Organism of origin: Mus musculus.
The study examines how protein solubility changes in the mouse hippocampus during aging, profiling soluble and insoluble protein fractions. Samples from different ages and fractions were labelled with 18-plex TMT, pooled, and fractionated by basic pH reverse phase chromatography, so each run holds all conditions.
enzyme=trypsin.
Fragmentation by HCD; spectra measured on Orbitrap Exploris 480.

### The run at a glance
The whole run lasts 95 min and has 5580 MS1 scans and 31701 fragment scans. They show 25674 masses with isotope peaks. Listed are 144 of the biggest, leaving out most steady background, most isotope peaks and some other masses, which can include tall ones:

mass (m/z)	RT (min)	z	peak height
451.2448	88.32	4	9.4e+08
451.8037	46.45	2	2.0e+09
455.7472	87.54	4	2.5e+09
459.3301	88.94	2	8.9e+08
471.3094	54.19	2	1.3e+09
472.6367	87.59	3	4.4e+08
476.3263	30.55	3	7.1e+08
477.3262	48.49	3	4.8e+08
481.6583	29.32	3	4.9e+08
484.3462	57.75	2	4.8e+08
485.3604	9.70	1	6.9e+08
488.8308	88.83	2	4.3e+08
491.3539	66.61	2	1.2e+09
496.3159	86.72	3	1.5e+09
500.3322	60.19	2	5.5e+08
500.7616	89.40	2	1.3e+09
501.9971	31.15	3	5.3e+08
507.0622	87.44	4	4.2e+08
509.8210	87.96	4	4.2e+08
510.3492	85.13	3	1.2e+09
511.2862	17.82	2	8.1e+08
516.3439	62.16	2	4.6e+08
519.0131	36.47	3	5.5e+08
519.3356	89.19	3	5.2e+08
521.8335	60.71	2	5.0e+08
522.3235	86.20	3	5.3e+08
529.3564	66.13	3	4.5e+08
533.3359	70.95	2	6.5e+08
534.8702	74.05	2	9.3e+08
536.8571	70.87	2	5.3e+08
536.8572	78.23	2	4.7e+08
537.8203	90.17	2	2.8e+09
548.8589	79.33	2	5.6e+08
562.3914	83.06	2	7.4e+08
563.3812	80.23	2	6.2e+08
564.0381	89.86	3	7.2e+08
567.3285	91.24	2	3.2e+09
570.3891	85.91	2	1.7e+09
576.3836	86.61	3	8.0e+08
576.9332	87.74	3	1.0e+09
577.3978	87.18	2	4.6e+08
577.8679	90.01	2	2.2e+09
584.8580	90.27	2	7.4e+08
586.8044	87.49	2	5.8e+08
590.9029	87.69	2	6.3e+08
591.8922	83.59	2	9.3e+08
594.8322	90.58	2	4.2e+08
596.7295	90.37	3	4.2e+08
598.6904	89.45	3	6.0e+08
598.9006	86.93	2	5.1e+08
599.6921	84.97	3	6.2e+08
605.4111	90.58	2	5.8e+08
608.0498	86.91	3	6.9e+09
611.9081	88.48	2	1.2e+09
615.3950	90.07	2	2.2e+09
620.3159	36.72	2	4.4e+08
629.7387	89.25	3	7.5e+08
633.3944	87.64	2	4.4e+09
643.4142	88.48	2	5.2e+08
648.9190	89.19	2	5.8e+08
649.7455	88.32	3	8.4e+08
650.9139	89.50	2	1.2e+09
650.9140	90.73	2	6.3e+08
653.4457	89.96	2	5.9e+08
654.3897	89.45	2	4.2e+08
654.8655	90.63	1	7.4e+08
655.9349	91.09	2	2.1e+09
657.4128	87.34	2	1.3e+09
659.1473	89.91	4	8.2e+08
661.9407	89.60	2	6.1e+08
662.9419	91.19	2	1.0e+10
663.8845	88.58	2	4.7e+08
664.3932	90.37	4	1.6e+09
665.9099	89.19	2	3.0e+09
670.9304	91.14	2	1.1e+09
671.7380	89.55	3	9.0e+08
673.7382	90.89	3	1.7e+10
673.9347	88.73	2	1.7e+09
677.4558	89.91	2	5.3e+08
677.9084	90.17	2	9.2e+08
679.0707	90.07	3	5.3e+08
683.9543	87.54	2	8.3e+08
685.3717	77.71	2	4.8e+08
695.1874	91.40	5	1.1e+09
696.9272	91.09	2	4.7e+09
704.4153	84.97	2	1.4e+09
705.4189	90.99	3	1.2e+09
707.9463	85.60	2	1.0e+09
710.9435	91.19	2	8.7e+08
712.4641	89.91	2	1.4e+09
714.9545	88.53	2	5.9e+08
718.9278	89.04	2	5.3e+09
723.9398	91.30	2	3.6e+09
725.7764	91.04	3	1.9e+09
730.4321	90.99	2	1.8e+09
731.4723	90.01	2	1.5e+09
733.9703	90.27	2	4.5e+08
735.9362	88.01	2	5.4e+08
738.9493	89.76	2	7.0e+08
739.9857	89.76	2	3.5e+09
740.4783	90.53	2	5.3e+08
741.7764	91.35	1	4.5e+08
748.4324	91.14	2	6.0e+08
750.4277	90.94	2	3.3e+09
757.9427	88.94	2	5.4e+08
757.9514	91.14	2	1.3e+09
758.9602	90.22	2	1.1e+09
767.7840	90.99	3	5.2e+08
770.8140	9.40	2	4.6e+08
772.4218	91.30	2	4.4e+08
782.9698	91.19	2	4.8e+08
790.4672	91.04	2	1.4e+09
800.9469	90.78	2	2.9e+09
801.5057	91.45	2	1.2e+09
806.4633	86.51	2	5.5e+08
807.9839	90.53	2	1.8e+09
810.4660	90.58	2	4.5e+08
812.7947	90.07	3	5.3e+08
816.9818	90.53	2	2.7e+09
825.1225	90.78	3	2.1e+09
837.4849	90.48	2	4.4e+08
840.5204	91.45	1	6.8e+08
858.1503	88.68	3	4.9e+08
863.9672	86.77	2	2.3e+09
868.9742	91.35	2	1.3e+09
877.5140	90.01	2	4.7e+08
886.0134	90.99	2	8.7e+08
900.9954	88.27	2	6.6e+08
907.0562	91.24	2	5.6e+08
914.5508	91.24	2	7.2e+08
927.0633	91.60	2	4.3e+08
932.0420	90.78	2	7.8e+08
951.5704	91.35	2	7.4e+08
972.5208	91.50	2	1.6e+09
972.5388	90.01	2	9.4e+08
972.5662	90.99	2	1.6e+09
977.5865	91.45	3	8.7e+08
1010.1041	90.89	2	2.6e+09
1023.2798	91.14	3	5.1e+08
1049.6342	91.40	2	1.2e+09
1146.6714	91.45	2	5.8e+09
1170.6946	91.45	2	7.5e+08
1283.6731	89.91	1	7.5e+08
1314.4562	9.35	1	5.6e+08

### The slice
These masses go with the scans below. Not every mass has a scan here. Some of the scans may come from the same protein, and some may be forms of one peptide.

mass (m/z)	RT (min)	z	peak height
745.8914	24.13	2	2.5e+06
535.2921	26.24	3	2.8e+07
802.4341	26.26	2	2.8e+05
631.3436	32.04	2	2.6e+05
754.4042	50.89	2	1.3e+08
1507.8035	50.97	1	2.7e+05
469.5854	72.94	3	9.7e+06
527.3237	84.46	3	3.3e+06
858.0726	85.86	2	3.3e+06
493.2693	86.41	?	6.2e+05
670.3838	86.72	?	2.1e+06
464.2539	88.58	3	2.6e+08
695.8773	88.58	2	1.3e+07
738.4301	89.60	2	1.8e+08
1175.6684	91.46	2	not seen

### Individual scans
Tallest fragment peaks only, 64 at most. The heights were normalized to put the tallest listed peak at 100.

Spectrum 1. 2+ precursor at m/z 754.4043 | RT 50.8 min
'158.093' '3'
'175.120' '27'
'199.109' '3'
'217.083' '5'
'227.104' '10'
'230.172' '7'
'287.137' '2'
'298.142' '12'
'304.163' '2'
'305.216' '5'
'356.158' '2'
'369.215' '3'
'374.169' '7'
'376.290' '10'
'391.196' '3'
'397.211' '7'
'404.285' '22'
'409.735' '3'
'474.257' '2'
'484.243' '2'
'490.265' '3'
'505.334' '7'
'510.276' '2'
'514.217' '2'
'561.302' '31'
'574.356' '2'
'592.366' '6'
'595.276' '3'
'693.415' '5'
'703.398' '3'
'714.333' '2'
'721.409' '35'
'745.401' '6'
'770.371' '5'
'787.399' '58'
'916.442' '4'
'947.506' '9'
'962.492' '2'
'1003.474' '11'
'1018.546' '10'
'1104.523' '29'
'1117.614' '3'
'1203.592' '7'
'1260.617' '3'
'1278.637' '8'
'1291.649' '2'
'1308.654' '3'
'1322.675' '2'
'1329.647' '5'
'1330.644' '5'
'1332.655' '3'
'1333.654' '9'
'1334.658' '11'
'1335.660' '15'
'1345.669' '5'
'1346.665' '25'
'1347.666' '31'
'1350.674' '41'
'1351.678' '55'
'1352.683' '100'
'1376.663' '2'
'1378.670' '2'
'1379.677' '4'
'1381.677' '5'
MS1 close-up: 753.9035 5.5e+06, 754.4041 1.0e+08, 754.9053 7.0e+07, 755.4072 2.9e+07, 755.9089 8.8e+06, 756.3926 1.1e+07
Fragment ions:
175.120  y1
304.163  y2
391.196  y3
490.265  y4
561.302  y5
787.399  y7
916.442  y8
1003.474  y9
1104.523  y10
404.285  b1
505.334  b2
592.366  b3
721.409  b4
947.506  b6
1018.546  b7
1117.614  b8
158.093  y1-NH3
287.137  y2-NH3
374.169  y3-NH3
770.371  y7-NH3
574.356  b3-H2O
703.398  b4-H2O
376.290  a1
693.415  a4
745.401  precursor-H2O++
199.109  internal-EP-CO
217.083  internal-SE
227.104  internal-EP
298.142  internal-PEA
397.211  internal-PEAV
484.243  internal-PEAVS
305.216  tag ion
First choice: (+304.21)-VTSEPEAVSER - almost certain
Protein: Microtubule-associated protein 2 (Map2, P20357)

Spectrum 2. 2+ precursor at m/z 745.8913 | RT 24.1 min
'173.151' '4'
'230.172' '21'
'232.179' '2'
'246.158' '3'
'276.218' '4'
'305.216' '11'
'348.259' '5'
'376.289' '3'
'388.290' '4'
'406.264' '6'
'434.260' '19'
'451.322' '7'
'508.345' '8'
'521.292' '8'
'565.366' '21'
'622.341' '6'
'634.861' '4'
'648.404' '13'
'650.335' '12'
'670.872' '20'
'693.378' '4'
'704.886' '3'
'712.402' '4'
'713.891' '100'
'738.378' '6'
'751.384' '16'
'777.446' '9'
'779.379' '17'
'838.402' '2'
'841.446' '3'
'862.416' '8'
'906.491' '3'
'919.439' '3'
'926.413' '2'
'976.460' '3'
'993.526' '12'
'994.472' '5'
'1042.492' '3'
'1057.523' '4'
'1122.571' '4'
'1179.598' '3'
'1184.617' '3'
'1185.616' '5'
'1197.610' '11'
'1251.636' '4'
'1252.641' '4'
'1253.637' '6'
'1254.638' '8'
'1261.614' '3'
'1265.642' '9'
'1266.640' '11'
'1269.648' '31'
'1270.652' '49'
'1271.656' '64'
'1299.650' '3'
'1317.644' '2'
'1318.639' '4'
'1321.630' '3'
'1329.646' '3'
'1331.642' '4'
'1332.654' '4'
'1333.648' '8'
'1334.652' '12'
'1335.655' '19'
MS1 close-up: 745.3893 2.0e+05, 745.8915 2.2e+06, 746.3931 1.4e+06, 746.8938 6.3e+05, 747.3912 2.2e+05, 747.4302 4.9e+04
Fragment ions:
451.322  y1
508.345  y2
565.366  y3
712.402  y4
841.446  y5
1057.523  y7
434.260  b1
521.292  b2
650.335  b3
779.379  b4
926.413  b5
648.404  y4-CH4SO
777.446  y5-CH4SO
906.491  y6-CH4SO
993.526  y7-CH4SO
862.416  b5-CH4SO
919.439  b6-CH4SO
976.460  b7-CH4SO
406.264  a1
622.341  a3
751.384  a4
713.891  precursor-CH4SO++
305.216  tag ion
First choice: (+304.21)-ESEEM(+15.99)GGK(+304.21) - almost certain
Protein: Microtubule-associated protein 2 (Map2, P20357)

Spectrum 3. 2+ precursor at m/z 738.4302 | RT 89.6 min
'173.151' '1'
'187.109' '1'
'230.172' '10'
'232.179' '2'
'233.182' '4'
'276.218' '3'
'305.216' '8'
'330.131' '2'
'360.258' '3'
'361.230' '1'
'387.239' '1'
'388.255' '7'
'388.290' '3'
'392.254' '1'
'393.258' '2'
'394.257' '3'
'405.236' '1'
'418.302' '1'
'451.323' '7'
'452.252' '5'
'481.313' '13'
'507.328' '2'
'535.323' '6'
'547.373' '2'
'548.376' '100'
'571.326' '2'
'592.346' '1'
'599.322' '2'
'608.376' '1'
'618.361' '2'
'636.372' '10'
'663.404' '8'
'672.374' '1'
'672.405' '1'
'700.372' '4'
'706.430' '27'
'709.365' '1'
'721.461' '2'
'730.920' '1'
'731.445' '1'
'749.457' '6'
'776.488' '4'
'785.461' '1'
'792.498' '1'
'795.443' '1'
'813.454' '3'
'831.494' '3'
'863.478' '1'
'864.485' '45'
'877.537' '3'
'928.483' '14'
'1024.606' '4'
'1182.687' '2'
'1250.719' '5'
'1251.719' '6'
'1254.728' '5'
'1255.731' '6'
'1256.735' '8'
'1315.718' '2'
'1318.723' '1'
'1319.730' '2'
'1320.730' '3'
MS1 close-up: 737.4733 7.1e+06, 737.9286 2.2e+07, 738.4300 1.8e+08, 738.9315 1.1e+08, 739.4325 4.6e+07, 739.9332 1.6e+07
Fragment ions:
451.323  y1
548.376  y2
663.404  y3
776.488  y4
877.537  y5
1024.606  y6
452.252  b1
599.322  b2
700.372  b3
813.454  b4
928.483  b5
535.323  b2-CH4SO
636.372  b3-CH4SO
749.457  b4-CH4SO
795.443  b4-H2O
864.485  b5-CH4SO
571.326  a2
672.374  a3
785.461  a4
706.430  precursor-CH4SO++
305.216  tag ion
First choice: (+304.21)-M(+15.99)FTIDPK(+304.21) - almost certain
Protein: Microtubule-associated protein 2 (Map2, P20357)

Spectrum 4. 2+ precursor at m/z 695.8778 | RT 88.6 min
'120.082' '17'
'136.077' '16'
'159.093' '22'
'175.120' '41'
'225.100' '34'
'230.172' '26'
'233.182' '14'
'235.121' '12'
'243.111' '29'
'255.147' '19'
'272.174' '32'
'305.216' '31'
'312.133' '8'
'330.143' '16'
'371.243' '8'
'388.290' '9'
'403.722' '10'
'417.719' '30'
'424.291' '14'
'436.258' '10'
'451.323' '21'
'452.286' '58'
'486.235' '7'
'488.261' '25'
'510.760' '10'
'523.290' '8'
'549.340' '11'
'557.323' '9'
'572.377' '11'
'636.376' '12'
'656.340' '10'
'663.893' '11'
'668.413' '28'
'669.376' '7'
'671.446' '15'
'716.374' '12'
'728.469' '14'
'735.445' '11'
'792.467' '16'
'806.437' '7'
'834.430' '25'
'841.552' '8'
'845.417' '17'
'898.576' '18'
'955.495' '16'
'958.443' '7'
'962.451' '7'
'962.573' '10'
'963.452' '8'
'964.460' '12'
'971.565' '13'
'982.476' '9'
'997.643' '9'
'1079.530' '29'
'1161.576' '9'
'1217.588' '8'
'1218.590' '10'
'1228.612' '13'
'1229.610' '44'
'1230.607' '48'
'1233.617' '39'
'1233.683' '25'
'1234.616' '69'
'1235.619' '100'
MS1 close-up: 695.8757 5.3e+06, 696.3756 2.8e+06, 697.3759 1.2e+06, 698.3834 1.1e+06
Fragment ions:
175.120  y1
272.174  y2
371.243  y3
557.323  y4
955.495  y8
436.258  b1
834.430  b5
417.719  b5++
510.760  b6++
255.147  y2-NH3
806.437  a5
120.082  immonium F
159.093  immonium W
305.216  tag ion
First choice: (+304.21)-MGGFHWVPR - almost certain
Protein: Transcription elongation factor A protein-like 5 (Tceal5, Q8CCT4) (or a close relative)

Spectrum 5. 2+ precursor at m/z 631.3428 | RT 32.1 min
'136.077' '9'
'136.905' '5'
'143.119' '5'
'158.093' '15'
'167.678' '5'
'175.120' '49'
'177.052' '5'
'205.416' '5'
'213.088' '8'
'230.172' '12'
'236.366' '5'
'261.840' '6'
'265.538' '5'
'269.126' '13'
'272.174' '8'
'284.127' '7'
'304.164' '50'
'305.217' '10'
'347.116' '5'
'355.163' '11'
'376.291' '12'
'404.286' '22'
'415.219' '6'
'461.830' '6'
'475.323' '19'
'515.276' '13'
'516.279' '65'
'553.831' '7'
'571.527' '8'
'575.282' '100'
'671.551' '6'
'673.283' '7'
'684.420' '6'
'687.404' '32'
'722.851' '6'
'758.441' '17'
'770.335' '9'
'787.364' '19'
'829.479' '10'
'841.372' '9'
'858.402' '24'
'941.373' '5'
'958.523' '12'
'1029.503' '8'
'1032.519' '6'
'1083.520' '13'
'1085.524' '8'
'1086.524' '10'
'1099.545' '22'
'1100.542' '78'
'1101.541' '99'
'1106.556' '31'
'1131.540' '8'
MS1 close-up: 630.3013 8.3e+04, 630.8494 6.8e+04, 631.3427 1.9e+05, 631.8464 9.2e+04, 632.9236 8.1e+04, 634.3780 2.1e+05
Fragment ions:
175.120  y1
304.164  y2
575.282  y5
787.364  y7
858.402  y8
404.286  b1
475.323  b2
687.404  b4
758.441  b5
829.479  b6
958.523  b7
158.093  y1-NH3
673.283  y6-NH3
770.335  y7-NH3
841.372  y8-NH3
376.291  a1
213.088  internal-PD
284.127  internal-APD
355.163  internal-APDA
305.217  tag ion
First choice: (+304.21)-VAPDAAEER - almost certain
Protein: Nucleolar protein 9 (Nop9, Q8BMC4)

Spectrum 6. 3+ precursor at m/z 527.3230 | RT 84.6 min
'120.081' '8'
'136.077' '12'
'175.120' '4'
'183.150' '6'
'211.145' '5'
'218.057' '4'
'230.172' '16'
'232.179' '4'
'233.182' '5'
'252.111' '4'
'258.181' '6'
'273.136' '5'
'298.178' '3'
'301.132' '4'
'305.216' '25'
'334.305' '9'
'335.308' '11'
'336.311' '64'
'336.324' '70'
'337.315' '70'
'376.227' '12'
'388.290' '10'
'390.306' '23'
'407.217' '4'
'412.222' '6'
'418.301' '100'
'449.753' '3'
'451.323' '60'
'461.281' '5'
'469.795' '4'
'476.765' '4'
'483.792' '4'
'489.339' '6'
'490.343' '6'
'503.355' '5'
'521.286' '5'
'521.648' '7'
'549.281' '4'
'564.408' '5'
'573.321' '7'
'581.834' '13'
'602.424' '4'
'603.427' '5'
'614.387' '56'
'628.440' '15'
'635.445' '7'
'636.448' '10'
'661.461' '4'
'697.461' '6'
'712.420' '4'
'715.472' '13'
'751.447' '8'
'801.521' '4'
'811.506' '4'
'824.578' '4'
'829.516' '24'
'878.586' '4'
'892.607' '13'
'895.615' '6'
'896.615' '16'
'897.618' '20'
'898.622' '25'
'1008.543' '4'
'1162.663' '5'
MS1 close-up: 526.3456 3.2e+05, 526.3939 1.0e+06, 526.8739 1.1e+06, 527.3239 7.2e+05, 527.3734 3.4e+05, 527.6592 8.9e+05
Fragment ions:
451.323  y1
614.387  y2
751.447  y3
376.227  y3++
476.765  y5++
1162.663  y7
581.834  y7++
418.301  b1
628.440  b3
715.472  b4
829.516  b5
483.792  b6++
573.321  y7-NH3++
697.461  b4-H2O
811.506  b5-H2O
390.306  a1
801.521  a5
521.648  precursor-NH3+++
183.150  internal-PL-CO
211.145  internal-PL
252.111  internal-NH
273.136  internal-HY-CO
298.178  internal-PLS
301.132  internal-HY
412.222  internal-PLSN
549.281  internal-PLSNH
136.077  immonium Y
305.216  tag ion
First choice: (+304.21)-IPLSNHYK(+304.21) - almost certain
Protein: Oxysterol-binding protein-related protein 11 (Osbpl11, Q8CI95)

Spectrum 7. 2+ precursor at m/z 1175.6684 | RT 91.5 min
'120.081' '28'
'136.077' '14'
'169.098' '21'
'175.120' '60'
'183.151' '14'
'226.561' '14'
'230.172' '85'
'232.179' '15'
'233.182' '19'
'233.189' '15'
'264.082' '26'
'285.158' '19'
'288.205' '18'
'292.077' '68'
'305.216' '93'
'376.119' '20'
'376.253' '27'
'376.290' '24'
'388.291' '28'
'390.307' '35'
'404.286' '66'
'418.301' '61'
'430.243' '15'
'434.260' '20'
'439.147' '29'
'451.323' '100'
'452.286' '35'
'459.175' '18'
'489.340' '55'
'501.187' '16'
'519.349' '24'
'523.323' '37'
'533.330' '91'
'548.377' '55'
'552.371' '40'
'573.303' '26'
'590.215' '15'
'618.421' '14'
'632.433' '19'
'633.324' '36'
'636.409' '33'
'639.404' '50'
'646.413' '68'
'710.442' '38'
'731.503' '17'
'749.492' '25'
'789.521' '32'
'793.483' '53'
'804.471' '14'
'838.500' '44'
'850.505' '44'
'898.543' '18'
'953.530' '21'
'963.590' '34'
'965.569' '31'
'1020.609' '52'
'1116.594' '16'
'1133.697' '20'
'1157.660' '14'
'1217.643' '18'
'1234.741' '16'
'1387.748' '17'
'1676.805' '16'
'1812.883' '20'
Fragment ions:
451.323  y1
552.371  y2
639.404  y3
710.442  y4
838.500  y5
953.530  y6
1116.594  y7
1217.643  y8
1387.748  y10
404.286  b1
533.330  b2
646.413  b3
793.483  b4
850.505  b5
963.590  b6
1020.609  b7
1133.697  b8
1234.741  b9
376.290  a1
618.421  a3
120.081  immonium F
136.077  immonium Y
305.216  tag ion
First choice: (+304.21)-VELFGLGITYDQASTK(+304.21) - almost certain
Protein: Microtubule-associated protein 2 (Map2, P20357)

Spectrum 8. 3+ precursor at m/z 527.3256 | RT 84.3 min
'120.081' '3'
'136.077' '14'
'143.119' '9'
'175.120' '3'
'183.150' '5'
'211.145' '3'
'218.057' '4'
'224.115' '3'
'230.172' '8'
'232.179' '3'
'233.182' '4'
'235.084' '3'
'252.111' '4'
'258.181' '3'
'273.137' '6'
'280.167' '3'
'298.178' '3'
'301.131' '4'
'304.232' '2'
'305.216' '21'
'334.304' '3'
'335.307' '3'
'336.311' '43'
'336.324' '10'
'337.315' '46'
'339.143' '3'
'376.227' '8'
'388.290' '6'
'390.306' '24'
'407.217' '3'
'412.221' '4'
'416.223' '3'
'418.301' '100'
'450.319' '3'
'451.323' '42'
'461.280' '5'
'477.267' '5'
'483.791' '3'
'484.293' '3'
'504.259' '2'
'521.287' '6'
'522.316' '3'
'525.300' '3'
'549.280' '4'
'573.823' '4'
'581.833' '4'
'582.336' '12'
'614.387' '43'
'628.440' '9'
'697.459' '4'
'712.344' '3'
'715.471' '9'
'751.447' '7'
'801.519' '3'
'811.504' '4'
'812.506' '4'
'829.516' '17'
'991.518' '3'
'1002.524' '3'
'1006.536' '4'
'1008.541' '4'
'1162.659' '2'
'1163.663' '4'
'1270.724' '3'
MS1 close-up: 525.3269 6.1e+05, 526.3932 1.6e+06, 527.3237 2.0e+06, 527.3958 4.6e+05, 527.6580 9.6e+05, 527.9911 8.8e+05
The same precursor as scan 6 and at about the same time. Shared peaks include that scan's b5, b6++, y1, y2, y3, y3++, y7 and y7++.
Fragment ions:
451.323  y1
614.387  y2
751.447  y3
376.227  y3++
1162.659  y7
581.833  y7++
418.301  b1
628.440  b3
715.471  b4
829.516  b5
483.791  b6++
697.459  b4-H2O
811.504  b5-H2O
390.306  a1
801.519  a5
183.150  internal-PL-CO
211.145  internal-PL
224.115  internal-NH-CO
252.111  internal-NH
273.137  internal-HY-CO
280.167  internal-PLS-H2O
298.178  internal-PLS
301.131  internal-HY
339.143  internal-SNH
412.221  internal-PLSN
549.280  internal-PLSNH
712.344  internal-PLSNHY
136.077  immonium Y
305.216  tag ion
484.293  b6++ 13C
First choice: (+304.21)-IPLSNHYK(+304.21) - almost certain
Protein: Oxysterol-binding protein-related protein 11 (Osbpl11, Q8CI95)

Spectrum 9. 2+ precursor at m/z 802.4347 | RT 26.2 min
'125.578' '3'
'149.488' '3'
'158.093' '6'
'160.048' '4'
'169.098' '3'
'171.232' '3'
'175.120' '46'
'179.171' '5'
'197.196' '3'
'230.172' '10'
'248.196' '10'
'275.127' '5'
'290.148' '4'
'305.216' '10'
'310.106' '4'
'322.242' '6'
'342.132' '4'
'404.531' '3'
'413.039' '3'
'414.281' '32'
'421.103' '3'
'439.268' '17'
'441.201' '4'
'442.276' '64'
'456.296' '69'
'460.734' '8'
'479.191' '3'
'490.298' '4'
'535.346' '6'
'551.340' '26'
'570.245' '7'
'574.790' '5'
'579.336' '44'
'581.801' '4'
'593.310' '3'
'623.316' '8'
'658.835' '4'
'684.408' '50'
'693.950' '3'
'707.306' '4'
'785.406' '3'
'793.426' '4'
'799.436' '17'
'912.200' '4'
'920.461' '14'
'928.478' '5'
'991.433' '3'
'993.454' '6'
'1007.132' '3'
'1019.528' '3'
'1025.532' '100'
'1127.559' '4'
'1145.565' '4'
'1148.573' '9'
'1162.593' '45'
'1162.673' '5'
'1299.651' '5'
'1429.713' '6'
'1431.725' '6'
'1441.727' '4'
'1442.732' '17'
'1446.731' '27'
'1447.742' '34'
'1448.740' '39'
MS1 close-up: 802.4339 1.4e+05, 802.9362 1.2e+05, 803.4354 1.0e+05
Fragment ions:
175.120  y1
456.296  y4
684.408  y6
799.436  y7
928.478  y8
1025.532  y9
1162.593  y10
581.801  y10++
442.276  b1
579.336  b2
920.461  b5
460.734  b5++
1019.528  b6
1148.573  b7
574.790  b7++
623.316  b8++
658.835  b9++
158.093  y1-NH3
439.268  y4-NH3
1145.565  y10-NH3
414.281  a1
551.340  a2
793.426  precursor-H2O++
169.098  internal-PA
342.132  internal-PED
441.201  internal-PEDV
479.191  internal-HPED
570.245  internal-PEDVE
305.216  tag ion
First choice: (+304.21)-HHPEDVEPALR - almost certain
Protein: Aldo-keto reductase family 1 member A1 (Akr1a1, Q9JII6)

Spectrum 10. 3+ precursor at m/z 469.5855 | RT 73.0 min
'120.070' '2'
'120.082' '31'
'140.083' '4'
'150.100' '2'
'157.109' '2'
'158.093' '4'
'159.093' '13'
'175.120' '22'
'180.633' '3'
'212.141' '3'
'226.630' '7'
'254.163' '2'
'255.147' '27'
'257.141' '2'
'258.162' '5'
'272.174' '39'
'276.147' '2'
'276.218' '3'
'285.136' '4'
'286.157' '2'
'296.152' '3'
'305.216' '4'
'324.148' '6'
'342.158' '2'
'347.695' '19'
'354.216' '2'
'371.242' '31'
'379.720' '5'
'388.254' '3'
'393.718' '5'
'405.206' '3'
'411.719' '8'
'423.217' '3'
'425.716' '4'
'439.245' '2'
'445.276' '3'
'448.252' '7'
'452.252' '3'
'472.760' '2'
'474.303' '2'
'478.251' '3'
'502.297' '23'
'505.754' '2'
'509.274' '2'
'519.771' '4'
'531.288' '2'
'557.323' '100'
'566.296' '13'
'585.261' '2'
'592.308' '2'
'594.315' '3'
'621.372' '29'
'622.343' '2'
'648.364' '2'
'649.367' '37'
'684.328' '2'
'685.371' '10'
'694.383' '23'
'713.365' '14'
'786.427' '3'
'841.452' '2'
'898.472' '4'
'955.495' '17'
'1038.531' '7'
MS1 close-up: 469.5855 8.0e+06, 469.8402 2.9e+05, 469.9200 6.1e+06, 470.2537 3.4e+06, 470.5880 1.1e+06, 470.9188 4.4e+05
Relative to scan 4, the neutral mass is about 15.99 Da heavier. Shared peaks include that scan's y1, y2, y3, y4 and y8. Shifted by that mass, divided by the ion's charge: scan 4's b1 to 452.252, b5++ to 425.716.
Fragment ions:
175.120  y1
272.174  y2
371.242  y3
557.323  y4
694.383  y5
347.695  y5++
841.452  y6
898.472  y7
955.495  y8
478.251  y8++
452.252  b1
509.274  b2
566.296  b3
713.365  b4
425.716  b5++
157.109  y1-H2O
158.093  y1-NH3
254.163  y2-H2O
255.147  y2-NH3
354.216  y3-NH3
445.276  b2-CH4SO
502.297  b3-CH4SO
649.367  b4-CH4SO
786.427  b5-CH4SO
685.371  a4
448.252  precursor-CH4SO+++
257.141  internal-FH-CO
258.162  internal-WV-CO
285.136  internal-FH
286.157  internal-WV
296.152  internal-HW-CO
324.148  internal-HW
342.158  internal-GFH
423.217  internal-HWV
120.082  immonium F
159.093  immonium W
305.216  tag ion
First choice: (+304.21)-M(+15.99)GGFHWVPR - almost certain
Protein: Transcription elongation factor A protein-like 5 (Tceal5, Q8CCT4) (or a close relative)

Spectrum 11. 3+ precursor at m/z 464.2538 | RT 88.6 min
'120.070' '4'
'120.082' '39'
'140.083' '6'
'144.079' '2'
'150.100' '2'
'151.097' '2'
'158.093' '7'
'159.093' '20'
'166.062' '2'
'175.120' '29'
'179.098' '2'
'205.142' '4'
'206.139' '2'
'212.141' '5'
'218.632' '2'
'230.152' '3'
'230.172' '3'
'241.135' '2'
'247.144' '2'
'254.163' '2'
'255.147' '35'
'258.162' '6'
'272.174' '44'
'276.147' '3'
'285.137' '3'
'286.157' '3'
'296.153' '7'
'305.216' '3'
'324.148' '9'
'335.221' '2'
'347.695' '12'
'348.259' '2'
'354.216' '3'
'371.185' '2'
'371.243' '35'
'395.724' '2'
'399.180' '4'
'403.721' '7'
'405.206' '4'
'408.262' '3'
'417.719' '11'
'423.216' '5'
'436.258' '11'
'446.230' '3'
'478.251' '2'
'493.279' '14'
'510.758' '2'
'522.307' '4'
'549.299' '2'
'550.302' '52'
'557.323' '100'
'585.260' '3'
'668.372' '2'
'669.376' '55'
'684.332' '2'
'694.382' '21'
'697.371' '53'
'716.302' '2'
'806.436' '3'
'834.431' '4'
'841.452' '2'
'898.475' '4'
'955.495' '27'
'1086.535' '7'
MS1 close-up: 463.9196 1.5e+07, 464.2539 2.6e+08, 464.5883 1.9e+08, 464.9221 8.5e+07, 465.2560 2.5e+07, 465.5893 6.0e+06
The same neutral mass as scan 4, at another charge and at about the same time. Recurring here: scan 4's b5, b5++, b6++, y1, y2, y3, y4 and y8.
Fragment ions:
175.120  y1
272.174  y2
371.243  y3
557.323  y4
694.382  y5
347.695  y5++
841.452  y6
898.475  y7
955.495  y8
478.251  y8++
436.258  b1
493.279  b2
550.302  b3
697.371  b4
834.431  b5
417.719  b5++
510.758  b6++
158.093  y1-NH3
254.163  y2-H2O
255.147  y2-NH3
354.216  y3-NH3
408.262  a1
522.307  a3
669.376  a4
806.436  a5
258.162  internal-WV-CO
285.137  internal-FH
286.157  internal-WV
296.153  internal-HW-CO
324.148  internal-HW
399.180  internal-GGFH
423.216  internal-HWV
120.082  immonium F
159.093  immonium W
305.216  tag ion
First choice: (+304.21)-MGGFHWVPR - almost certain
Protein: Transcription elongation factor A protein-like 5 (Tceal5, Q8CCT4) (or a close relative)

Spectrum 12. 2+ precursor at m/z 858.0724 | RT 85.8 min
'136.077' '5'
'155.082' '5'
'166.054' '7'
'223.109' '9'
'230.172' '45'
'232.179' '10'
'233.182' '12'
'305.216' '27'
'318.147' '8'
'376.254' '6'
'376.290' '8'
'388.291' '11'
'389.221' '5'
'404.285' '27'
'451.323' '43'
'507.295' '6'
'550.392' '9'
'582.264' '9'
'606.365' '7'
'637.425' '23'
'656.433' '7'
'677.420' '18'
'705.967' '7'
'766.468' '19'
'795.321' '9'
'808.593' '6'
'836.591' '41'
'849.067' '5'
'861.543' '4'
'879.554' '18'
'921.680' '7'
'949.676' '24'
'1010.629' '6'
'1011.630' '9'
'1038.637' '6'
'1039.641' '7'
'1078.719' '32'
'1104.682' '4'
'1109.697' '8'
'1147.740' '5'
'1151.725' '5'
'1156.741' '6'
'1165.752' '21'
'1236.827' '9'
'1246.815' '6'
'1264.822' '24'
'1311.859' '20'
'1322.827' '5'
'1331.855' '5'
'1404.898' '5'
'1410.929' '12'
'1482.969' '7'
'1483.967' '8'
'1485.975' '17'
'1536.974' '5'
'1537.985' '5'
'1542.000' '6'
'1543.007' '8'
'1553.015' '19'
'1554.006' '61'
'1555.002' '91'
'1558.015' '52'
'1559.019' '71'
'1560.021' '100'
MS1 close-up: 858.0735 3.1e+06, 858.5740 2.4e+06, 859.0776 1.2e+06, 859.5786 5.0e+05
Fragment ions:
451.323  y1
550.392  y2
637.425  y3
766.468  y4
879.554  y5
1311.859  y6
656.433  y6++
404.285  b1
836.591  b2
949.676  b3
1078.719  b4
1165.752  b5
1264.822  b6
861.543  y5-H2O
1147.740  b5-H2O
1246.815  b6-H2O
376.290  a1
808.593  a2
921.680  a3
1236.827  a6
849.067  precursor-H2O++
305.216  tag ion
First choice: (+304.21)-VK(+304.21)IESVK(+304.21) - almost certain
Protein: Microtubule-associated protein 2 (Map2, P20357)

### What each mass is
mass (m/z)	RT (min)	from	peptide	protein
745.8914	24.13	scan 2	(+304.21)-ESEEM(+15.99)GGK(+304.21)	Map2
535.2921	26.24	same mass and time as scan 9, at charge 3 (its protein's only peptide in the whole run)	(+304.21)-HHPEDVEPALR	Akr1a1 (rests on one peptide)
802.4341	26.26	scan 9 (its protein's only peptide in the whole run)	(+304.21)-HHPEDVEPALR	Akr1a1 (rests on one peptide)
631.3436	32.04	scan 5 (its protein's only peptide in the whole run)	(+304.21)-VAPDAAEER	Nop9 (rests on one peptide)
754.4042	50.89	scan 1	(+304.21)-VTSEPEAVSER	Map2
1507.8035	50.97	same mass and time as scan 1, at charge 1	(+304.21)-VTSEPEAVSER	Map2
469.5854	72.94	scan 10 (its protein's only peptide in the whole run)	(+304.21)-M(+15.99)GGFHWVPR	Tceal5 (or a close relative) (rests on one peptide)
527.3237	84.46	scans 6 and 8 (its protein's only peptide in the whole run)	(+304.21)-IPLSNHYK(+304.21)	Osbpl11 (rests on one peptide)
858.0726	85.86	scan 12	(+304.21)-VK(+304.21)IESVK(+304.21)	Map2
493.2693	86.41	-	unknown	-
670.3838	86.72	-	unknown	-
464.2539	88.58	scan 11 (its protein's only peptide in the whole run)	(+304.21)-MGGFHWVPR	Tceal5 (or a close relative) (rests on one peptide)
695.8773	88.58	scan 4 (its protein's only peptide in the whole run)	(+304.21)-MGGFHWVPR	Tceal5 (or a close relative) (rests on one peptide)
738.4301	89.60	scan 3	(+304.21)-M(+15.99)FTIDPK(+304.21)	Map2
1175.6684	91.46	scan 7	(+304.21)-VELFGLGITYDQASTK(+304.21)	Map2

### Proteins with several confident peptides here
- Scans 1, 2, 3, 7 and 12: 5 peptides of Microtubule-associated protein 2 (Map2, P20357). These scans cover residues 518-528, 660-666, 981-1004 and 1724-1730 of its 1828 residues.